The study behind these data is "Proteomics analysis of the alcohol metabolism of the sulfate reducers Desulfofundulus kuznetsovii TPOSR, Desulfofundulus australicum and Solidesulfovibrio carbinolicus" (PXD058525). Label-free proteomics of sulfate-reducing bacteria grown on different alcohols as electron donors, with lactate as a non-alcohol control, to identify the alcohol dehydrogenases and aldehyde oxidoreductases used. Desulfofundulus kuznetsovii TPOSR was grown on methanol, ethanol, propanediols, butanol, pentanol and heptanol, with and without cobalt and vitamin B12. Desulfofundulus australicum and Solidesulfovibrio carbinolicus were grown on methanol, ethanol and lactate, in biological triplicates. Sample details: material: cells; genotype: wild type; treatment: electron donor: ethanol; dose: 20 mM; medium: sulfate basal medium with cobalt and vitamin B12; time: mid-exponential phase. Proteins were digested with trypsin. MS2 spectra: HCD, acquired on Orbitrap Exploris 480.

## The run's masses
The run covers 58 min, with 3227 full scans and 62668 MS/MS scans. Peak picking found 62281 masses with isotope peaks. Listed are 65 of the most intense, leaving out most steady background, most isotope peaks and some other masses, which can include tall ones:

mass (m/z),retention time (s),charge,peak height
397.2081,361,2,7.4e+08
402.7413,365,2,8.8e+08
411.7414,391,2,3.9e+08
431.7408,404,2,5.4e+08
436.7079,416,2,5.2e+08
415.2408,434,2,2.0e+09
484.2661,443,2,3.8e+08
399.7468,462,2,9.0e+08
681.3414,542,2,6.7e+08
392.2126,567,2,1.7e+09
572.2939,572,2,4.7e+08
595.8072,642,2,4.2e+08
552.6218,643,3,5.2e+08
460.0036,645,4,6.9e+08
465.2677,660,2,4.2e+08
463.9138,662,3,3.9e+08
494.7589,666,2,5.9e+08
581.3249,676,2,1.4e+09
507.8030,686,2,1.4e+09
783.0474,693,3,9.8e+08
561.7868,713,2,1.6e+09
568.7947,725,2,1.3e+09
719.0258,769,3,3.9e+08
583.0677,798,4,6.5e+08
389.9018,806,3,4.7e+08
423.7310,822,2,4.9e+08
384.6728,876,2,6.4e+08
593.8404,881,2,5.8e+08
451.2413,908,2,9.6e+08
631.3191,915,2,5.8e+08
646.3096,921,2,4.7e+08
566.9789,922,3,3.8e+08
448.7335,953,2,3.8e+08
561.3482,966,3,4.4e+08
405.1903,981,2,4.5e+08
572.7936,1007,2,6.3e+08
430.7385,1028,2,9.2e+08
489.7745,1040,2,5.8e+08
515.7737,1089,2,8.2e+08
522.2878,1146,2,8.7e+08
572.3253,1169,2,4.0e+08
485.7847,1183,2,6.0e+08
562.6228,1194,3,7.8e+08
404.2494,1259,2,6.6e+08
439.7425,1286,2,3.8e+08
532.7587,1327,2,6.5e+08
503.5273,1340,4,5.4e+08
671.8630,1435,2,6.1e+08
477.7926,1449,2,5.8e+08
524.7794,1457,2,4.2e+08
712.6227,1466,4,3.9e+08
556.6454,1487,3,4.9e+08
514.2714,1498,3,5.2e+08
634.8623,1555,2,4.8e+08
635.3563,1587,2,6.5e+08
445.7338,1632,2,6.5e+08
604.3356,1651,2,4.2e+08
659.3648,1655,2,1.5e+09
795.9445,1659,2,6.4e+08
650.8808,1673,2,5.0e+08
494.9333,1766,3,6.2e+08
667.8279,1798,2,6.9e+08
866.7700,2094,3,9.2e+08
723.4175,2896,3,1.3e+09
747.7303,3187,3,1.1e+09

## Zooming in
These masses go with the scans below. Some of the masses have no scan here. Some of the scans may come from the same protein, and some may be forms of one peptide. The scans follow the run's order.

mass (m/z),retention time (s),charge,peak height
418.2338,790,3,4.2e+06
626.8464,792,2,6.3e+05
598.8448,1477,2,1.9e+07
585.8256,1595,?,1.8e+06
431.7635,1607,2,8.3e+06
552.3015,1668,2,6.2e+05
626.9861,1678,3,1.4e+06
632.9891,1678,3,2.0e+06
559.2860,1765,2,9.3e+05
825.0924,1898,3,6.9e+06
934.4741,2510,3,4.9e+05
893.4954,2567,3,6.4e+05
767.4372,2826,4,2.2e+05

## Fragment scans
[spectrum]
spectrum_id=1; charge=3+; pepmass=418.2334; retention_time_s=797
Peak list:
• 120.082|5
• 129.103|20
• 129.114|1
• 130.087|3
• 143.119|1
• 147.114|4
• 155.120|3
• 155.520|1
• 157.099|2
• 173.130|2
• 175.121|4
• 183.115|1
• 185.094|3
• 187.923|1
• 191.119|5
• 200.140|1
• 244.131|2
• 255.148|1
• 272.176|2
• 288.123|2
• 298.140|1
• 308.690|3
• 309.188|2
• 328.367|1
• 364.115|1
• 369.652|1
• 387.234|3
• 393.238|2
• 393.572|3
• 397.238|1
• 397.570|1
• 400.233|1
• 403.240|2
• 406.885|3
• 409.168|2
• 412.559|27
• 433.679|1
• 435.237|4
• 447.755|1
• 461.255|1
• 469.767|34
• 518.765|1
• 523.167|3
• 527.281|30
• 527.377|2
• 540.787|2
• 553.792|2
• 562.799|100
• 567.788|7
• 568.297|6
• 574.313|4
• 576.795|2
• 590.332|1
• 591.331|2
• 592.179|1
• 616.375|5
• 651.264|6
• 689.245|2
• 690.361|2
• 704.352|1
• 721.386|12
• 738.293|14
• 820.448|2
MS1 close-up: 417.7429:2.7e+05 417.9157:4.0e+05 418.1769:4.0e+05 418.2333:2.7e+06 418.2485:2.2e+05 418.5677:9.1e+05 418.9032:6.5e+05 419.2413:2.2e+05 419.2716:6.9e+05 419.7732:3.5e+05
Possible identities:
1. KADTVFRYPR, probability 99%
Source protein: Histidinol-phosphate aminotransferase (hisC, A0A4P6HH18, Solidesulfovibrio carbinolicus)
Peaks accounted for: 175.121 = y1, 272.176 = y2, 435.237 = y3, 469.767 = y7²⁺, 527.281 = y8²⁺, 562.799 = y9²⁺, 200.140 = b2, 255.148 = y2-NH3, 574.313 = y4-NH3, 721.386 = y5-NH3, 820.448 = y6-NH3, 461.255 = y7-NH3²⁺, 518.765 = y8-NH3²⁺, 553.792 = y9-H2O²⁺, 183.115 = b2-NH3, 298.140 = b3-NH3, 412.559 = p-NH3³⁺, 288.123 = int ADT, 120.082 = imm. F, 129.114 = imm. R

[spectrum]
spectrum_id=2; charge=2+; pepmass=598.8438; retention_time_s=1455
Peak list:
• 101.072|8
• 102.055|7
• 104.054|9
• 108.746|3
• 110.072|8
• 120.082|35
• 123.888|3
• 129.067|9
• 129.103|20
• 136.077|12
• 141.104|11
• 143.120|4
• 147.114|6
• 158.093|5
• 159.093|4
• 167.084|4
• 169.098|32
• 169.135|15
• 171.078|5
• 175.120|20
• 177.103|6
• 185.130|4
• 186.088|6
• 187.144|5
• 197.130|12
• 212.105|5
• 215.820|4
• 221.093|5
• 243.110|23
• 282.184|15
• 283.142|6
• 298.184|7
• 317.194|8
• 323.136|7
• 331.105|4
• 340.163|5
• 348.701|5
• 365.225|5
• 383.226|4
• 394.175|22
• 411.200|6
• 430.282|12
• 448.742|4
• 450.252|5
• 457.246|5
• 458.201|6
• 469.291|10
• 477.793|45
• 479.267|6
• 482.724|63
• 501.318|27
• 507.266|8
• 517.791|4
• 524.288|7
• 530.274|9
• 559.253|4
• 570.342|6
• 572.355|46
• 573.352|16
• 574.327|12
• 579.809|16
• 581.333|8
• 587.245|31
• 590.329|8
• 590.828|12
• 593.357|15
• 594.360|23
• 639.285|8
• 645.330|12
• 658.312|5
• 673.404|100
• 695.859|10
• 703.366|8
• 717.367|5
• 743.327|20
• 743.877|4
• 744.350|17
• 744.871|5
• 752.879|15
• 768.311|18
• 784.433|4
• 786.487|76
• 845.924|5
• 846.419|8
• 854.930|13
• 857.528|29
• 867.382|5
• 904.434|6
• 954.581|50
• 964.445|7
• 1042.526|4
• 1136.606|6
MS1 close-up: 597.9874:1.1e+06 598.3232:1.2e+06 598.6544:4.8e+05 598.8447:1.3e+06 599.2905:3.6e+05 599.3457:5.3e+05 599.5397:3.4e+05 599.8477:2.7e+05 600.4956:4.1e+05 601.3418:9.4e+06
Possible identities:
1. AGNPALTAALAAR, probability 99%
Source protein: Histidinol-phosphate aminotransferase (hisC, A0A4P6HH18, Solidesulfovibrio carbinolicus)
Peaks accounted for: 175.120 = y1, 317.194 = y3, 430.282 = y4, 501.318 = y5, 572.355 = y6, 673.404 = y7, 786.487 = y8, 857.528 = y9, 954.581 = y10, 477.793 = y10²⁺, 129.067 = b2, 243.110 = b3, 340.163 = b4, 411.200 = b5, 524.288 = b6, 158.093 = y1-NH3, 323.136 = b4-NH3, 394.175 = b5-NH3, 101.072 = a2, 590.329 = p-NH3²⁺, 141.104 = int PA-CO, 169.098 = int PA, 185.130 = int AL, 212.105 = int NP, 282.184 = int PAL, 283.142 = int NPA, 590.828 = p-NH3²⁺ M+1

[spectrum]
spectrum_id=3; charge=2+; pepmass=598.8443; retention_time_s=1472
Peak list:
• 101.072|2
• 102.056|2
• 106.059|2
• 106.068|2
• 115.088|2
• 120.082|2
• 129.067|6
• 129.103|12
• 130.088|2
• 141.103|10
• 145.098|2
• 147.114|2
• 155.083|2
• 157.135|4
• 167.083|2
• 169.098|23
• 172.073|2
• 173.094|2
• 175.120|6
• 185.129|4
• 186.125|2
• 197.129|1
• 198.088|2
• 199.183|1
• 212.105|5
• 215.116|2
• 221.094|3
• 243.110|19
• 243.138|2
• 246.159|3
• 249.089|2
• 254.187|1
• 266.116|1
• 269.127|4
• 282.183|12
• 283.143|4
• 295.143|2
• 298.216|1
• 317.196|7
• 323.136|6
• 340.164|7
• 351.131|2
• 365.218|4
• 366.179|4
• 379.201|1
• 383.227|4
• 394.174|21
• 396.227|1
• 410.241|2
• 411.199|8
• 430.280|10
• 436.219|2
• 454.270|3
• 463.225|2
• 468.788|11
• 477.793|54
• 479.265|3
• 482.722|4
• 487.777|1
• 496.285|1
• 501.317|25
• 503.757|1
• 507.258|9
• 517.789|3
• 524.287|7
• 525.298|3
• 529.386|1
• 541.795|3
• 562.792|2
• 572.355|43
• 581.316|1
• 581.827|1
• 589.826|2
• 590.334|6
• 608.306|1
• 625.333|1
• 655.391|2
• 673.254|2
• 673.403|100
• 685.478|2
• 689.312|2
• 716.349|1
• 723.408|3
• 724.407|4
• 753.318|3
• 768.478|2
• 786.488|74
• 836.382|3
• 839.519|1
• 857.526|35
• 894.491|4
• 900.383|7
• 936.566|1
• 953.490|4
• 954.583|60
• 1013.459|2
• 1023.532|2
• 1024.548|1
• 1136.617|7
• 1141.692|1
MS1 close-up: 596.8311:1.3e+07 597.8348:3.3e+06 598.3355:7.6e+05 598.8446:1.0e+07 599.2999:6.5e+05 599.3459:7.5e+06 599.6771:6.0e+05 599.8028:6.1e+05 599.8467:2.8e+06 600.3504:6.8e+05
The same precursor as scan 2 and at about the same time. Shared peaks include scan 2's y4, y5, y6, y7, y8, y9, y10 and y10²⁺.
Possible identities:
1. AGNPALTAALAAR, probability 99%
Source protein: Histidinol-phosphate aminotransferase (hisC, A0A4P6HH18, Solidesulfovibrio carbinolicus)
Peaks accounted for: 175.120 = y1, 246.159 = y2, 317.196 = y3, 430.280 = y4, 501.317 = y5, 572.355 = y6, 673.403 = y7, 786.488 = y8, 857.526 = y9, 954.583 = y10, 477.793 = y10²⁺, 129.067 = b2, 243.110 = b3, 340.164 = b4, 411.199 = b5, 524.287 = b6, 625.333 = b7, 655.391 = y7-H2O, 768.478 = y8-H2O, 839.519 = y9-H2O, 936.566 = y10-H2O, 468.788 = y10-H2O²⁺, 323.136 = b4-NH3, 394.174 = b5-NH3, 507.258 = b6-NH3, 608.306 = b7-NH3, 101.072 = a2, 215.116 = a3, 590.334 = p-NH3²⁺, 141.103 = int PA-CO, 145.098 = int TA-CO, 155.083 = int TA-H2O, 157.135 = int AL-CO, 169.098 = int PA, 172.073 = int GN, 173.094 = int TA, 185.129 = int AL, 212.105 = int NP, 269.127 = int GNP, 282.183 = int PAL, 283.143 = int NPA, 396.227 = int NPAL, 454.270 = int PALTA

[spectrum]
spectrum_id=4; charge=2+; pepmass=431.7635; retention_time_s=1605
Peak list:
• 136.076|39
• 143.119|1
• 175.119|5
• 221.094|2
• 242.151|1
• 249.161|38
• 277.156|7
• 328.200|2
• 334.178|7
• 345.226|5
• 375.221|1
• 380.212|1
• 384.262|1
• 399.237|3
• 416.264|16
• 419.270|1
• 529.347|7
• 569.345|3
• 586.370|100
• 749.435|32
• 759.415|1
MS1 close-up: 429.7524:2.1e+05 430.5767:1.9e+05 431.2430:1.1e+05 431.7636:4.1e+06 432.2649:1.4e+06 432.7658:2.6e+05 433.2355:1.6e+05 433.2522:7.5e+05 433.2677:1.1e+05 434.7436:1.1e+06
Possible identities:
1. LYGLAGLR, probability 99%
Source protein: Histidinol-phosphate aminotransferase (hisC, A0A4P6HH18, Solidesulfovibrio carbinolicus)
Peaks accounted for: 175.119 = y1, 345.226 = y3, 416.264 = y4, 529.347 = y5, 586.370 = y6, 749.435 = y7, 375.221 = y7²⁺, 277.156 = b2, 334.178 = b3, 328.200 = y3-NH3, 399.237 = y4-NH3, 569.345 = y6-NH3, 249.161 = a2, 221.094 = int YG, 242.151 = int GLA, 136.076 = imm. Y

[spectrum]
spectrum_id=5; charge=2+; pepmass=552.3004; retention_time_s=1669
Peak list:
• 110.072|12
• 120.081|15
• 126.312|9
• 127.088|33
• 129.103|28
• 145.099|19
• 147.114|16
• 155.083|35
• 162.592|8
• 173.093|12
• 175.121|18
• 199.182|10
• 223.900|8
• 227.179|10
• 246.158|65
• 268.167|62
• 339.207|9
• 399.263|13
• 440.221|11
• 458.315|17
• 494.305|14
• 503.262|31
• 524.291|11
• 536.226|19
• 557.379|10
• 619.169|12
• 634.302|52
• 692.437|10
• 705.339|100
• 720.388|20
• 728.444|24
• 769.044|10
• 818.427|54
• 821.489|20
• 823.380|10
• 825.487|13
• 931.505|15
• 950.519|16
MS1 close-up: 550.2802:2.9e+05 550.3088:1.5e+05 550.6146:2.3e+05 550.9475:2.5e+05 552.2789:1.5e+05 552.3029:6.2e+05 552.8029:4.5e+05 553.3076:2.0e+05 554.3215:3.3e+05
Possible identities:
1. ATLLAMAADAR, probability 99%
Source protein: histidine kinase (C3Y92_15615, A0A4P6I3U2, Solidesulfovibrio carbinolicus)
Peaks accounted for: 175.121 = y1, 246.158 = y2, 503.262 = y5, 634.302 = y6, 705.339 = y7, 818.427 = y8, 931.505 = y9, 173.093 = b2, 399.263 = b4, 155.083 = b2-H2O, 268.167 = b3-H2O, 145.099 = a2, 199.182 = int LL-CO, 227.179 = int LL

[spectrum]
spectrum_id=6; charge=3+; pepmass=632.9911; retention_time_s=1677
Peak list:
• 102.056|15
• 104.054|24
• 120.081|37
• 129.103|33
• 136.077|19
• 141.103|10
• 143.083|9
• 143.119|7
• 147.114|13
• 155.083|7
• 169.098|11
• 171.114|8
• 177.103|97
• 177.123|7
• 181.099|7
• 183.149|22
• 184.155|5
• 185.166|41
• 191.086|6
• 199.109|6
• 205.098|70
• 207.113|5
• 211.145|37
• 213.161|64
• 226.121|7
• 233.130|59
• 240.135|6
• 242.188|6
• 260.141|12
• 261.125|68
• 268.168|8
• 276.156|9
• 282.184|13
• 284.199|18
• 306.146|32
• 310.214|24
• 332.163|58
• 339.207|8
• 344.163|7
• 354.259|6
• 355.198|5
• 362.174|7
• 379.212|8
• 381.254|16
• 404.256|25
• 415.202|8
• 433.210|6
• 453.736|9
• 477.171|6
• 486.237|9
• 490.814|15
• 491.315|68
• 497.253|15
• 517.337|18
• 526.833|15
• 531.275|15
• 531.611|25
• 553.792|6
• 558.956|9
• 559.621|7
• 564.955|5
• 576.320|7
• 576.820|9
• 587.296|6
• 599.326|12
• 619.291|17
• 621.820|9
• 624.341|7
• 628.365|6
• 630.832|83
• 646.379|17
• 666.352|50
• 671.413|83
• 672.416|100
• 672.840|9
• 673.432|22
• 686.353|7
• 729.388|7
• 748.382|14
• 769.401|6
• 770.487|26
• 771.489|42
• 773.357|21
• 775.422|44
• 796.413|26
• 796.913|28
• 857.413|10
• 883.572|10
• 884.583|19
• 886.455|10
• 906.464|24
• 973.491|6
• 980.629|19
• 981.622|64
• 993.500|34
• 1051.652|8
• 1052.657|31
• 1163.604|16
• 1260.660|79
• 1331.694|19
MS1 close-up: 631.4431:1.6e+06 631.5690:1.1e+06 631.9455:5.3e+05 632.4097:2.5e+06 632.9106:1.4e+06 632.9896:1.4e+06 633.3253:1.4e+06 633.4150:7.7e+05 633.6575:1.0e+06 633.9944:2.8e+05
Possible identities:
1. GFTPYAPGLSMEEIKEK, probability 99%
Source protein: Histidinol-phosphate aminotransferase (hisC, A0A4P6HH18, Solidesulfovibrio carbinolicus)
Peaks accounted for: 147.114 = y1, 276.156 = y2, 404.256 = y3, 517.337 = y4, 646.379 = y5, 775.422 = y6, 906.464 = y7, 453.736 = y7²⁺, 993.500 = y8, 497.253 = y8²⁺, 553.792 = y9²⁺, 1163.604 = y10, 1260.660 = y11, 630.832 = y11²⁺, 1331.694 = y12, 666.352 = y12²⁺, 796.413 = y14²⁺, 531.275 = y14³⁺, 564.955 = y15³⁺, 205.098 = b2, 306.146 = b3, 129.103 = y1-H2O, 628.365 = y5-H2O, 379.212 = y6-H2O²⁺, 621.820 = y11-H2O²⁺, 619.291 = b6-H2O, 773.357 = b8-H2O, 886.455 = b9-H2O, 973.491 = b10-H2O, 177.103 = a2, 226.121 = int APG, 268.168 = int PGL, 332.163 = int PYA, 339.207 = int APGL, 344.163 = int TPY-H2O, 355.198 = int PGLS, 362.174 = int TPY, 433.210 = int TPYA, 477.171 = int SMEE, 486.237 = int PYAPG, 599.326 = int PYAPGL, 102.056 = imm. E, 104.054 = imm. M, 120.081 = imm. F, 136.077 = imm. Y, 531.611 = y14³⁺ M+1, 796.913 = y14²⁺ M+1
Likely interfering peptide: LVAPIVPAVASVK (2+), giving 213.161 = b2, 284.199 = b3, 381.254 = b4, 671.413 = y7, 770.487 = y8, 883.572 = y9, 1051.652 = y11

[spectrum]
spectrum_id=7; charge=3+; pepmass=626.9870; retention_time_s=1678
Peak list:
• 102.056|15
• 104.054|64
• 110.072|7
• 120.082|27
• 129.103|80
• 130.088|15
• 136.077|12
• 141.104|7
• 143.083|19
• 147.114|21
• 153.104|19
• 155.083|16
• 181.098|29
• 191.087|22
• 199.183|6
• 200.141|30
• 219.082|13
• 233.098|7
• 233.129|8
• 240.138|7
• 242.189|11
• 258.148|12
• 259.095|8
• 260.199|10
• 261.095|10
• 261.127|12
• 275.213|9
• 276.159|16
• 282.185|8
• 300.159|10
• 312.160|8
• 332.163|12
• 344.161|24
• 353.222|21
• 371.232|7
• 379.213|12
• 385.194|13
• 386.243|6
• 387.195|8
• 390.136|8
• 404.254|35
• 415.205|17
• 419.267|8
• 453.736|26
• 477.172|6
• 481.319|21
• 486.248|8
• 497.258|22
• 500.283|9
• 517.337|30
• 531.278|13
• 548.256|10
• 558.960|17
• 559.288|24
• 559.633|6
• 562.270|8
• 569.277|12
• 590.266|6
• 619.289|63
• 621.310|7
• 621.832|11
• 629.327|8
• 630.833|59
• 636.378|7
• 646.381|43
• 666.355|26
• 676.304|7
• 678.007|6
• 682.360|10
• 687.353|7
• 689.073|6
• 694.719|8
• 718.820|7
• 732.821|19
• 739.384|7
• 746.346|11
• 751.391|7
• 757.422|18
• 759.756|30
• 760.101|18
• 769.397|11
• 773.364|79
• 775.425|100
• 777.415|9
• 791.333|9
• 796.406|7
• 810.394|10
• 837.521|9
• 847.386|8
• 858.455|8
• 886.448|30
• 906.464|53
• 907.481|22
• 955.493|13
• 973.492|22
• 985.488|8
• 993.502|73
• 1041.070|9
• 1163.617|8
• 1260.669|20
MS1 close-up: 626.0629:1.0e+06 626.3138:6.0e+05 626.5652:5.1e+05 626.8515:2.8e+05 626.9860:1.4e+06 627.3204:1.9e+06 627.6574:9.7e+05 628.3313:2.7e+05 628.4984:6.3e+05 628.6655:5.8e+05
Relative to scan 6, the neutral mass is about 18.01 Da lighter. The peaks in common include that scan's y8, y8²⁺, y10, y11, y11²⁺, y12²⁺, y14²⁺ and y14³⁺. Shifted by that mass, divided by the ion's charge: scan 6's y15³⁺ to 558.960.
Possible identities:
1. GFT[Dehydrated]PYAPGLSMEEIKEK, probability 85%
Source protein: Histidinol-phosphate aminotransferase (hisC, A0A4P6HH18, Solidesulfovibrio carbinolicus)
Peaks accounted for: 147.114 = y1, 276.159 = y2, 404.254 = y3, 517.337 = y4, 646.381 = y5, 775.425 = y6, 906.464 = y7, 453.736 = y7²⁺, 993.502 = y8, 497.258 = y8²⁺, 1163.617 = y10, 1260.669 = y11, 630.833 = y11²⁺, 666.355 = y12²⁺, 796.406 = y14²⁺, 531.278 = y14³⁺, 558.960 = y15³⁺, 385.194 = b4, 548.256 = b5, 619.289 = b6, 773.364 = b8, 886.448 = b9, 973.492 = b10, 129.103 = y1-H2O, 130.088 = y1-NH3, 258.148 = y2-H2O, 386.243 = y3-H2O, 757.422 = y6-H2O, 379.213 = y6-H2O²⁺, 621.832 = y11-H2O²⁺, 739.384 = y13-NH3²⁺, 955.493 = b10-H2O, 858.455 = a9, 621.310 = p-NH3³⁺, 153.104 = int T[Dehydrated]P-CO, 155.083 = int PG, 181.098 = int T[Dehydrated]P, 191.087 = int SM-CO, 219.082 = int SM, 233.098 = int ME-CO, 233.129 = int PY-CO, 242.189 = int IK, 259.095 = int EE, 261.095 = int ME, 261.127 = int PY, 332.163 = int PYA, 344.161 = int T[Dehydrated]PY, 353.222 = int EIK-H2O, 371.232 = int EIK, 390.136 = int MEE, 477.172 = int SMEE, 102.056 = imm. E, 104.054 = imm. M, 120.082 = imm. F, 136.077 = imm. Y

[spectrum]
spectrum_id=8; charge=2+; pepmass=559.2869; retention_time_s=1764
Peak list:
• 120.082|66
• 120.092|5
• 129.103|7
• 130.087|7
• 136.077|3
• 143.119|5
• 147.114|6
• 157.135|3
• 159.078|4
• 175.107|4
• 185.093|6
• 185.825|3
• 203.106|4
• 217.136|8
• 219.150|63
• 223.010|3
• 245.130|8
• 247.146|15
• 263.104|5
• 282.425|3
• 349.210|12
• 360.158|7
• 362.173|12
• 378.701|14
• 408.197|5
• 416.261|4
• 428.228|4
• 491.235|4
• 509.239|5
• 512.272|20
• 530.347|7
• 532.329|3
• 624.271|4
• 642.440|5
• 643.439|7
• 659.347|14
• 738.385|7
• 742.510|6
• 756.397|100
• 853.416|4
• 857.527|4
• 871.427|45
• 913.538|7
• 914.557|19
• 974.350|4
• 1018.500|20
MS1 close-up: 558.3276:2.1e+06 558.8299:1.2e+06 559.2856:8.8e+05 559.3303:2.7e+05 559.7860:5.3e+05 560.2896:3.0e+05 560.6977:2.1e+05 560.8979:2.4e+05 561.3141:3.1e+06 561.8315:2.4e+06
Possible identities:
1. VFDPFYTTK, probability 99%
Source protein: histidine kinase (C3Y92_15615, A0A4P6I3U2, Solidesulfovibrio carbinolicus)
Peaks accounted for: 147.114 = y1, 349.210 = y3, 512.272 = y4, 659.347 = y5, 756.397 = y6, 378.701 = y6²⁺, 871.427 = y7, 1018.500 = y8, 247.146 = b2, 362.173 = b3, 129.103 = y1-H2O, 130.087 = y1-NH3, 738.385 = y6-H2O, 853.416 = y7-H2O, 219.150 = a2, 175.107 = int TT-CO, 185.093 = int TT-H2O, 203.106 = int TT, 217.136 = int PF-CO, 245.130 = int PF, 263.104 = int FD, 360.158 = int FDP, 408.197 = int PFY, 120.082 = imm. F, 136.077 = imm. Y

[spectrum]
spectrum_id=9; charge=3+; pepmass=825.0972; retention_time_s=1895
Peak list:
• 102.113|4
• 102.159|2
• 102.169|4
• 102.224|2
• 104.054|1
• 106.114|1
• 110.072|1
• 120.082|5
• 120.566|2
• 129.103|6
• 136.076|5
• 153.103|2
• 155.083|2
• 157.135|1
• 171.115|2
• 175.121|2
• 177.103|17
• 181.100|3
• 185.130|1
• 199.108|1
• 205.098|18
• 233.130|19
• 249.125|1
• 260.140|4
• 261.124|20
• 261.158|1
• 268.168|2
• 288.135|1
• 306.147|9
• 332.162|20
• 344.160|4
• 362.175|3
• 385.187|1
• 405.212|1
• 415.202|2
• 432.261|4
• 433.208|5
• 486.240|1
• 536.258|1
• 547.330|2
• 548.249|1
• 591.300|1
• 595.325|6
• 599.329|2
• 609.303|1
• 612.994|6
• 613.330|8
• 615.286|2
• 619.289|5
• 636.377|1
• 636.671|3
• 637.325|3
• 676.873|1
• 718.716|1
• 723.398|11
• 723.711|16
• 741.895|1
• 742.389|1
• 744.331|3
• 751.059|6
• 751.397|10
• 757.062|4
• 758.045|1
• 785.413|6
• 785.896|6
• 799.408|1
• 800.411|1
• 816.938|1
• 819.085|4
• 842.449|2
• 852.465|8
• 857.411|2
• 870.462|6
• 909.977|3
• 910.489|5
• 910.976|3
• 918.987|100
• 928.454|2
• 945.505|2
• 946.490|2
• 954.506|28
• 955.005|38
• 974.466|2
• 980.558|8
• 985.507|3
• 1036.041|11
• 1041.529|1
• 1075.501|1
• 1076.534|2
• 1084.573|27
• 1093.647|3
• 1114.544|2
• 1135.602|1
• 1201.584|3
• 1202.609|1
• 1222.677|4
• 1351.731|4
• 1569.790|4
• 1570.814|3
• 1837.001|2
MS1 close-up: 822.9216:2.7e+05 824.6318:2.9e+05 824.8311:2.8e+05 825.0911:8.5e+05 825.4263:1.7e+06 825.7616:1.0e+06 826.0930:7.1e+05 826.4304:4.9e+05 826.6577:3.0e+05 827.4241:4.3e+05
Relative to scan 6, the neutral mass is about 576.32 Da heavier. The peaks in common include that scan's b2 and b3. Shifted by that mass: that scan's y2 to 852.465 (y7 here), y3 to 980.558 (y8 here), y4 to 1093.647 (y9 here), y5 to 1222.677 (y10 here), y6 to 1351.731 (y11 here).
Possible identities:
1. GFTPYAPGLSMEEIKEKYGLSR, probability 90%
Source protein: Histidinol-phosphate aminotransferase (hisC, A0A4P6HH18, Solidesulfovibrio carbinolicus)
Peaks accounted for: 175.121 = y1, 432.261 = y4, 595.325 = y5, 852.465 = y7, 980.558 = y8, 1093.647 = y9, 547.330 = y9²⁺, 1222.677 = y10, 1351.731 = y11, 741.895 = y12²⁺, 1569.790 = y13, 785.413 = y13²⁺, 870.462 = y15²⁺, 918.987 = y16²⁺, 954.506 = y17²⁺, 1036.041 = y18²⁺, 1084.573 = y19²⁺, 757.062 = y20³⁺, 205.098 = b2, 306.147 = b3, 909.977 = y16-H2O²⁺, 910.489 = y16-NH3²⁺, 945.505 = y17-H2O²⁺, 288.135 = b3-H2O, 385.187 = b4-H2O, 548.249 = b5-H2O, 619.289 = b6-H2O, 177.103 = a2, 819.085 = p-H2O³⁺, 155.083 = int PG, 171.115 = int GL, 181.100 = int TP-H2O, 199.108 = int TP, 233.130 = int PY-CO, 249.125 = int FT, 261.124 = int PY, 268.168 = int PGL, 332.162 = int PYA, 362.175 = int TPY, 486.240 = int PYAPG, 599.329 = int PYAPGL, 615.286 = int PGLSME, 104.054 = imm. M, 120.082 = imm. F, 136.076 = imm. Y, 955.005 = y17²⁺ M+1

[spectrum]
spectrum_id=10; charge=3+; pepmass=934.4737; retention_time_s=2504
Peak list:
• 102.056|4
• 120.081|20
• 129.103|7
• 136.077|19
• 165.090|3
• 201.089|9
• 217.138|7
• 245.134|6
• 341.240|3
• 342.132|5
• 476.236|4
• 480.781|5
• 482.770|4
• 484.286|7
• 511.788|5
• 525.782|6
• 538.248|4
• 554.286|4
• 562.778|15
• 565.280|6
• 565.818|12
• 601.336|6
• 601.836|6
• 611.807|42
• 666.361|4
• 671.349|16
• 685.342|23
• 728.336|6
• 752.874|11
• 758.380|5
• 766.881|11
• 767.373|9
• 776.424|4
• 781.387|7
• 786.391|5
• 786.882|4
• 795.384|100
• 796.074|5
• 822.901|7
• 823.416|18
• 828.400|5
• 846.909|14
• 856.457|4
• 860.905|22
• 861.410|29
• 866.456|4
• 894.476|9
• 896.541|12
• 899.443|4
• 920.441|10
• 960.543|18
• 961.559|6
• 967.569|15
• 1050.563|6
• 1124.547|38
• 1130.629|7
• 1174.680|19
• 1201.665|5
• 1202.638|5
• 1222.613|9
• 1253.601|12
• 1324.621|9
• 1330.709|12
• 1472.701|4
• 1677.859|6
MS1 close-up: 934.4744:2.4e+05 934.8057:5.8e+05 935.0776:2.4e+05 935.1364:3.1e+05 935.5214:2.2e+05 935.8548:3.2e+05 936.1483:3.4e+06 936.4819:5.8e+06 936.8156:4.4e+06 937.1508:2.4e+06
Possible identities:
1. RALLVVDEAYAEFAEPEAVYSTMAR, probability 90%
Source protein: Histidinol-phosphate aminotransferase (hisC, A0A4P6HH18, Solidesulfovibrio carbinolicus)
Peaks accounted for: 565.280 = y5, 1124.547 = y10, 562.778 = y10²⁺, 1253.601 = y11, 1324.621 = y12, 967.569 = b9, 484.286 = b9²⁺, 1130.629 = b10, 565.818 = b10²⁺, 1201.665 = b11, 601.336 = b11²⁺, 1330.709 = b12, 1677.859 = b15, 102.056 = imm. E, 120.081 = imm. F, 136.077 = imm. Y, 601.836 = b11²⁺ M+1

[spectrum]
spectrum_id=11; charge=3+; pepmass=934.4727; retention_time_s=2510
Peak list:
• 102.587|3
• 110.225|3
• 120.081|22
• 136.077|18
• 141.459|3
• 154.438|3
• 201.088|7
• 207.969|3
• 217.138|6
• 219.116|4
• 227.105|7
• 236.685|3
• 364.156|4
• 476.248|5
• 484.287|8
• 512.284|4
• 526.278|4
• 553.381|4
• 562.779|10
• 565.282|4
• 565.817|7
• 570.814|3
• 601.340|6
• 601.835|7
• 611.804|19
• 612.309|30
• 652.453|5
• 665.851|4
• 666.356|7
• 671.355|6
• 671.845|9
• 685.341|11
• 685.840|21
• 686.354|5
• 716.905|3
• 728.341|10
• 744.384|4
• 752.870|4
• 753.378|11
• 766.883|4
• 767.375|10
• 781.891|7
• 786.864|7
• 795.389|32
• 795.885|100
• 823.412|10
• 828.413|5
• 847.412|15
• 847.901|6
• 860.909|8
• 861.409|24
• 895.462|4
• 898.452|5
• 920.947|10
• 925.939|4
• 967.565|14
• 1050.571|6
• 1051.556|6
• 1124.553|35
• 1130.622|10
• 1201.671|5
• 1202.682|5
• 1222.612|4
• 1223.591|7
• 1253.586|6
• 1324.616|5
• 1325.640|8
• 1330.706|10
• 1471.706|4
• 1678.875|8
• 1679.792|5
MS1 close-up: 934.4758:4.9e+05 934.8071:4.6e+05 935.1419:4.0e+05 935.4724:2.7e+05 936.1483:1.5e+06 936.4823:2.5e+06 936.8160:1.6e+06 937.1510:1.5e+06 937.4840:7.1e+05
Same precursor as scan 10 and at about the same time. Recurring here: scan 10's b11, b11²⁺, b12, y5, y10, y10²⁺, y11 and y12.
Possible identities:
1. RALLVVDEAYAEFAEPEAVYSTMAR, probability 99%
Source protein: Histidinol-phosphate aminotransferase (hisC, A0A4P6HH18, Solidesulfovibrio carbinolicus)
Peaks accounted for: 565.282 = y5, 728.341 = y6, 898.452 = y8, 1124.553 = y10, 562.779 = y10²⁺, 1253.586 = y11, 1324.616 = y12, 1471.706 = y13, 553.381 = b5, 652.453 = b6, 967.565 = b9, 484.287 = b9²⁺, 1130.622 = b10, 565.817 = b10²⁺, 1201.671 = b11, 601.340 = b11²⁺, 1330.706 = b12, 665.851 = b12²⁺, 120.081 = imm. F, 136.077 = imm. Y, 666.356 = b12²⁺ M+1, 1202.682 = b11 M+1

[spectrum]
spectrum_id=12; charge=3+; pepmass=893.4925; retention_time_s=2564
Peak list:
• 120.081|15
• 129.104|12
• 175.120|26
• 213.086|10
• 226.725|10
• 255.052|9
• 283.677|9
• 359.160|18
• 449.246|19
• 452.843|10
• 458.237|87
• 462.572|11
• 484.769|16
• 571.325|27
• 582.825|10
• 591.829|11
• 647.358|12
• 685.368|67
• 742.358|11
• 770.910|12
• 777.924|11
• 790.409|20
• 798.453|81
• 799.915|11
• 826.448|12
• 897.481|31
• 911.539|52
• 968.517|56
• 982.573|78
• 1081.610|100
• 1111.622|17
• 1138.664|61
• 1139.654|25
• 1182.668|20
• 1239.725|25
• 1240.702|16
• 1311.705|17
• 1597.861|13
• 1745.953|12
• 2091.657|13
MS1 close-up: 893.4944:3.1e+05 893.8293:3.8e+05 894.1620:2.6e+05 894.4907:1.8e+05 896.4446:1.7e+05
Possible identities:
1. EAIRQDLAAITEQTGVAILNLPADR, probability 99%
Source protein: siroheme decarboxylase (C3Y92_00955, A0A4V0YQD1, Solidesulfovibrio carbinolicus)
Peaks accounted for: 175.120 = y1, 458.237 = y4, 571.325 = y5, 685.368 = y6, 798.453 = y7, 911.539 = y8, 982.573 = y9, 1138.664 = y11, 1239.725 = y12, 1597.861 = y15, 826.448 = b7, 897.481 = b8, 449.246 = b8²⁺, 968.517 = b9, 484.769 = b9²⁺, 1081.610 = b10, 1182.668 = b11, 591.829 = b11²⁺, 1311.705 = b12, 770.910 = b14²⁺, 582.825 = b11-H2O²⁺, 647.358 = b12-H2O²⁺, 790.409 = b15-H2O²⁺, 359.160 = int TEQ

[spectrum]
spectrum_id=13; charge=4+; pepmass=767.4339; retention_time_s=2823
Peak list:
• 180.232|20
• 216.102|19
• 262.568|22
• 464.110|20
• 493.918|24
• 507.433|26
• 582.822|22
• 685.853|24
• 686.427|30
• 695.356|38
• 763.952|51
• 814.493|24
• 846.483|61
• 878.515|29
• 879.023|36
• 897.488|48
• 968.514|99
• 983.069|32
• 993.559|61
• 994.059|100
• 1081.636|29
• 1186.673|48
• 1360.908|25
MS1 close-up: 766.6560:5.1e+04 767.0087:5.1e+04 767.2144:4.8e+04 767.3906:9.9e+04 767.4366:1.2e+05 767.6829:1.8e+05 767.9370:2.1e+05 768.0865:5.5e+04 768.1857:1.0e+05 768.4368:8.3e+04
Relative to scan 12, the neutral mass is about 388.25 Da heavier. The peaks in common include that scan's b8 and b9. Moved by the same mass: that scan's y4 to 846.483 (y7 here).
Possible identities:
1. EAIRQDLAAITEQTGVAILNLPADRLFK, probability 90%
Source protein: siroheme decarboxylase (C3Y92_00955, A0A4V0YQD1, Solidesulfovibrio carbinolicus)
Peaks accounted for: 846.483 = y7, 1186.673 = y10, 763.952 = y14²⁺, 814.493 = y15²⁺, 878.515 = y16²⁺, 993.559 = y18²⁺, 897.488 = b8, 968.514 = b9, 695.356 = b6-H2O, 582.822 = b11-H2O²⁺, 879.023 = y16²⁺ M+1, 994.059 = y18²⁺ M+1

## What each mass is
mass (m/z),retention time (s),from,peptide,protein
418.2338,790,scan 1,KADTVFRYPR,hisC
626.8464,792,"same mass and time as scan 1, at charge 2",KADTVFRYPR,hisC
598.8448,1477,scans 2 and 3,AGNPALTAALAAR,hisC
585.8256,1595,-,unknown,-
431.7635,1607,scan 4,LYGLAGLR,hisC
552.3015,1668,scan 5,ATLLAMAADAR,histidine kinase (A0A4P6I3U2)
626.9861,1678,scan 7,GFT[Dehydrated]PYAPGLSMEEIKEK,hisC
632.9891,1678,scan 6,GFTPYAPGLSMEEIKEK,hisC
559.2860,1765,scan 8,VFDPFYTTK,histidine kinase (A0A4P6I3U2)
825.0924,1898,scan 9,GFTPYAPGLSMEEIKEKYGLSR,hisC
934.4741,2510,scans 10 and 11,RALLVVDEAYAEFAEPEAVYSTMAR,hisC
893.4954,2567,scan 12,EAIRQDLAAITEQTGVAILNLPADR,siroheme decarboxylase (A0A4V0YQD1)
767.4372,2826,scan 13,EAIRQDLAAITEQTGVAILNLPADRLFK,siroheme decarboxylase (A0A4V0YQD1)

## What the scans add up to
- Scans 1, 2, 3, 4, 6, 7, 9, 10 and 11: 6 peptides of Histidinol-phosphate aminotransferase (hisC, A0A4P6HH18, Solidesulfovibrio carbinolicus). These scans cover residues 13-34, 58-80, 189-213 and 229-236 of its 369 residues.
- Scans 5 and 8: 2 peptides of histidine kinase (C3Y92_15615, A0A4P6I3U2, Solidesulfovibrio carbinolicus). These scans cover residues 89-99 and 418-426 of its 476 residues.
- Scans 12 and 13: 2 peptides of siroheme decarboxylase (C3Y92_00955, A0A4V0YQD1, Solidesulfovibrio carbinolicus). These scans cover residues 113-140 of its 149 residues.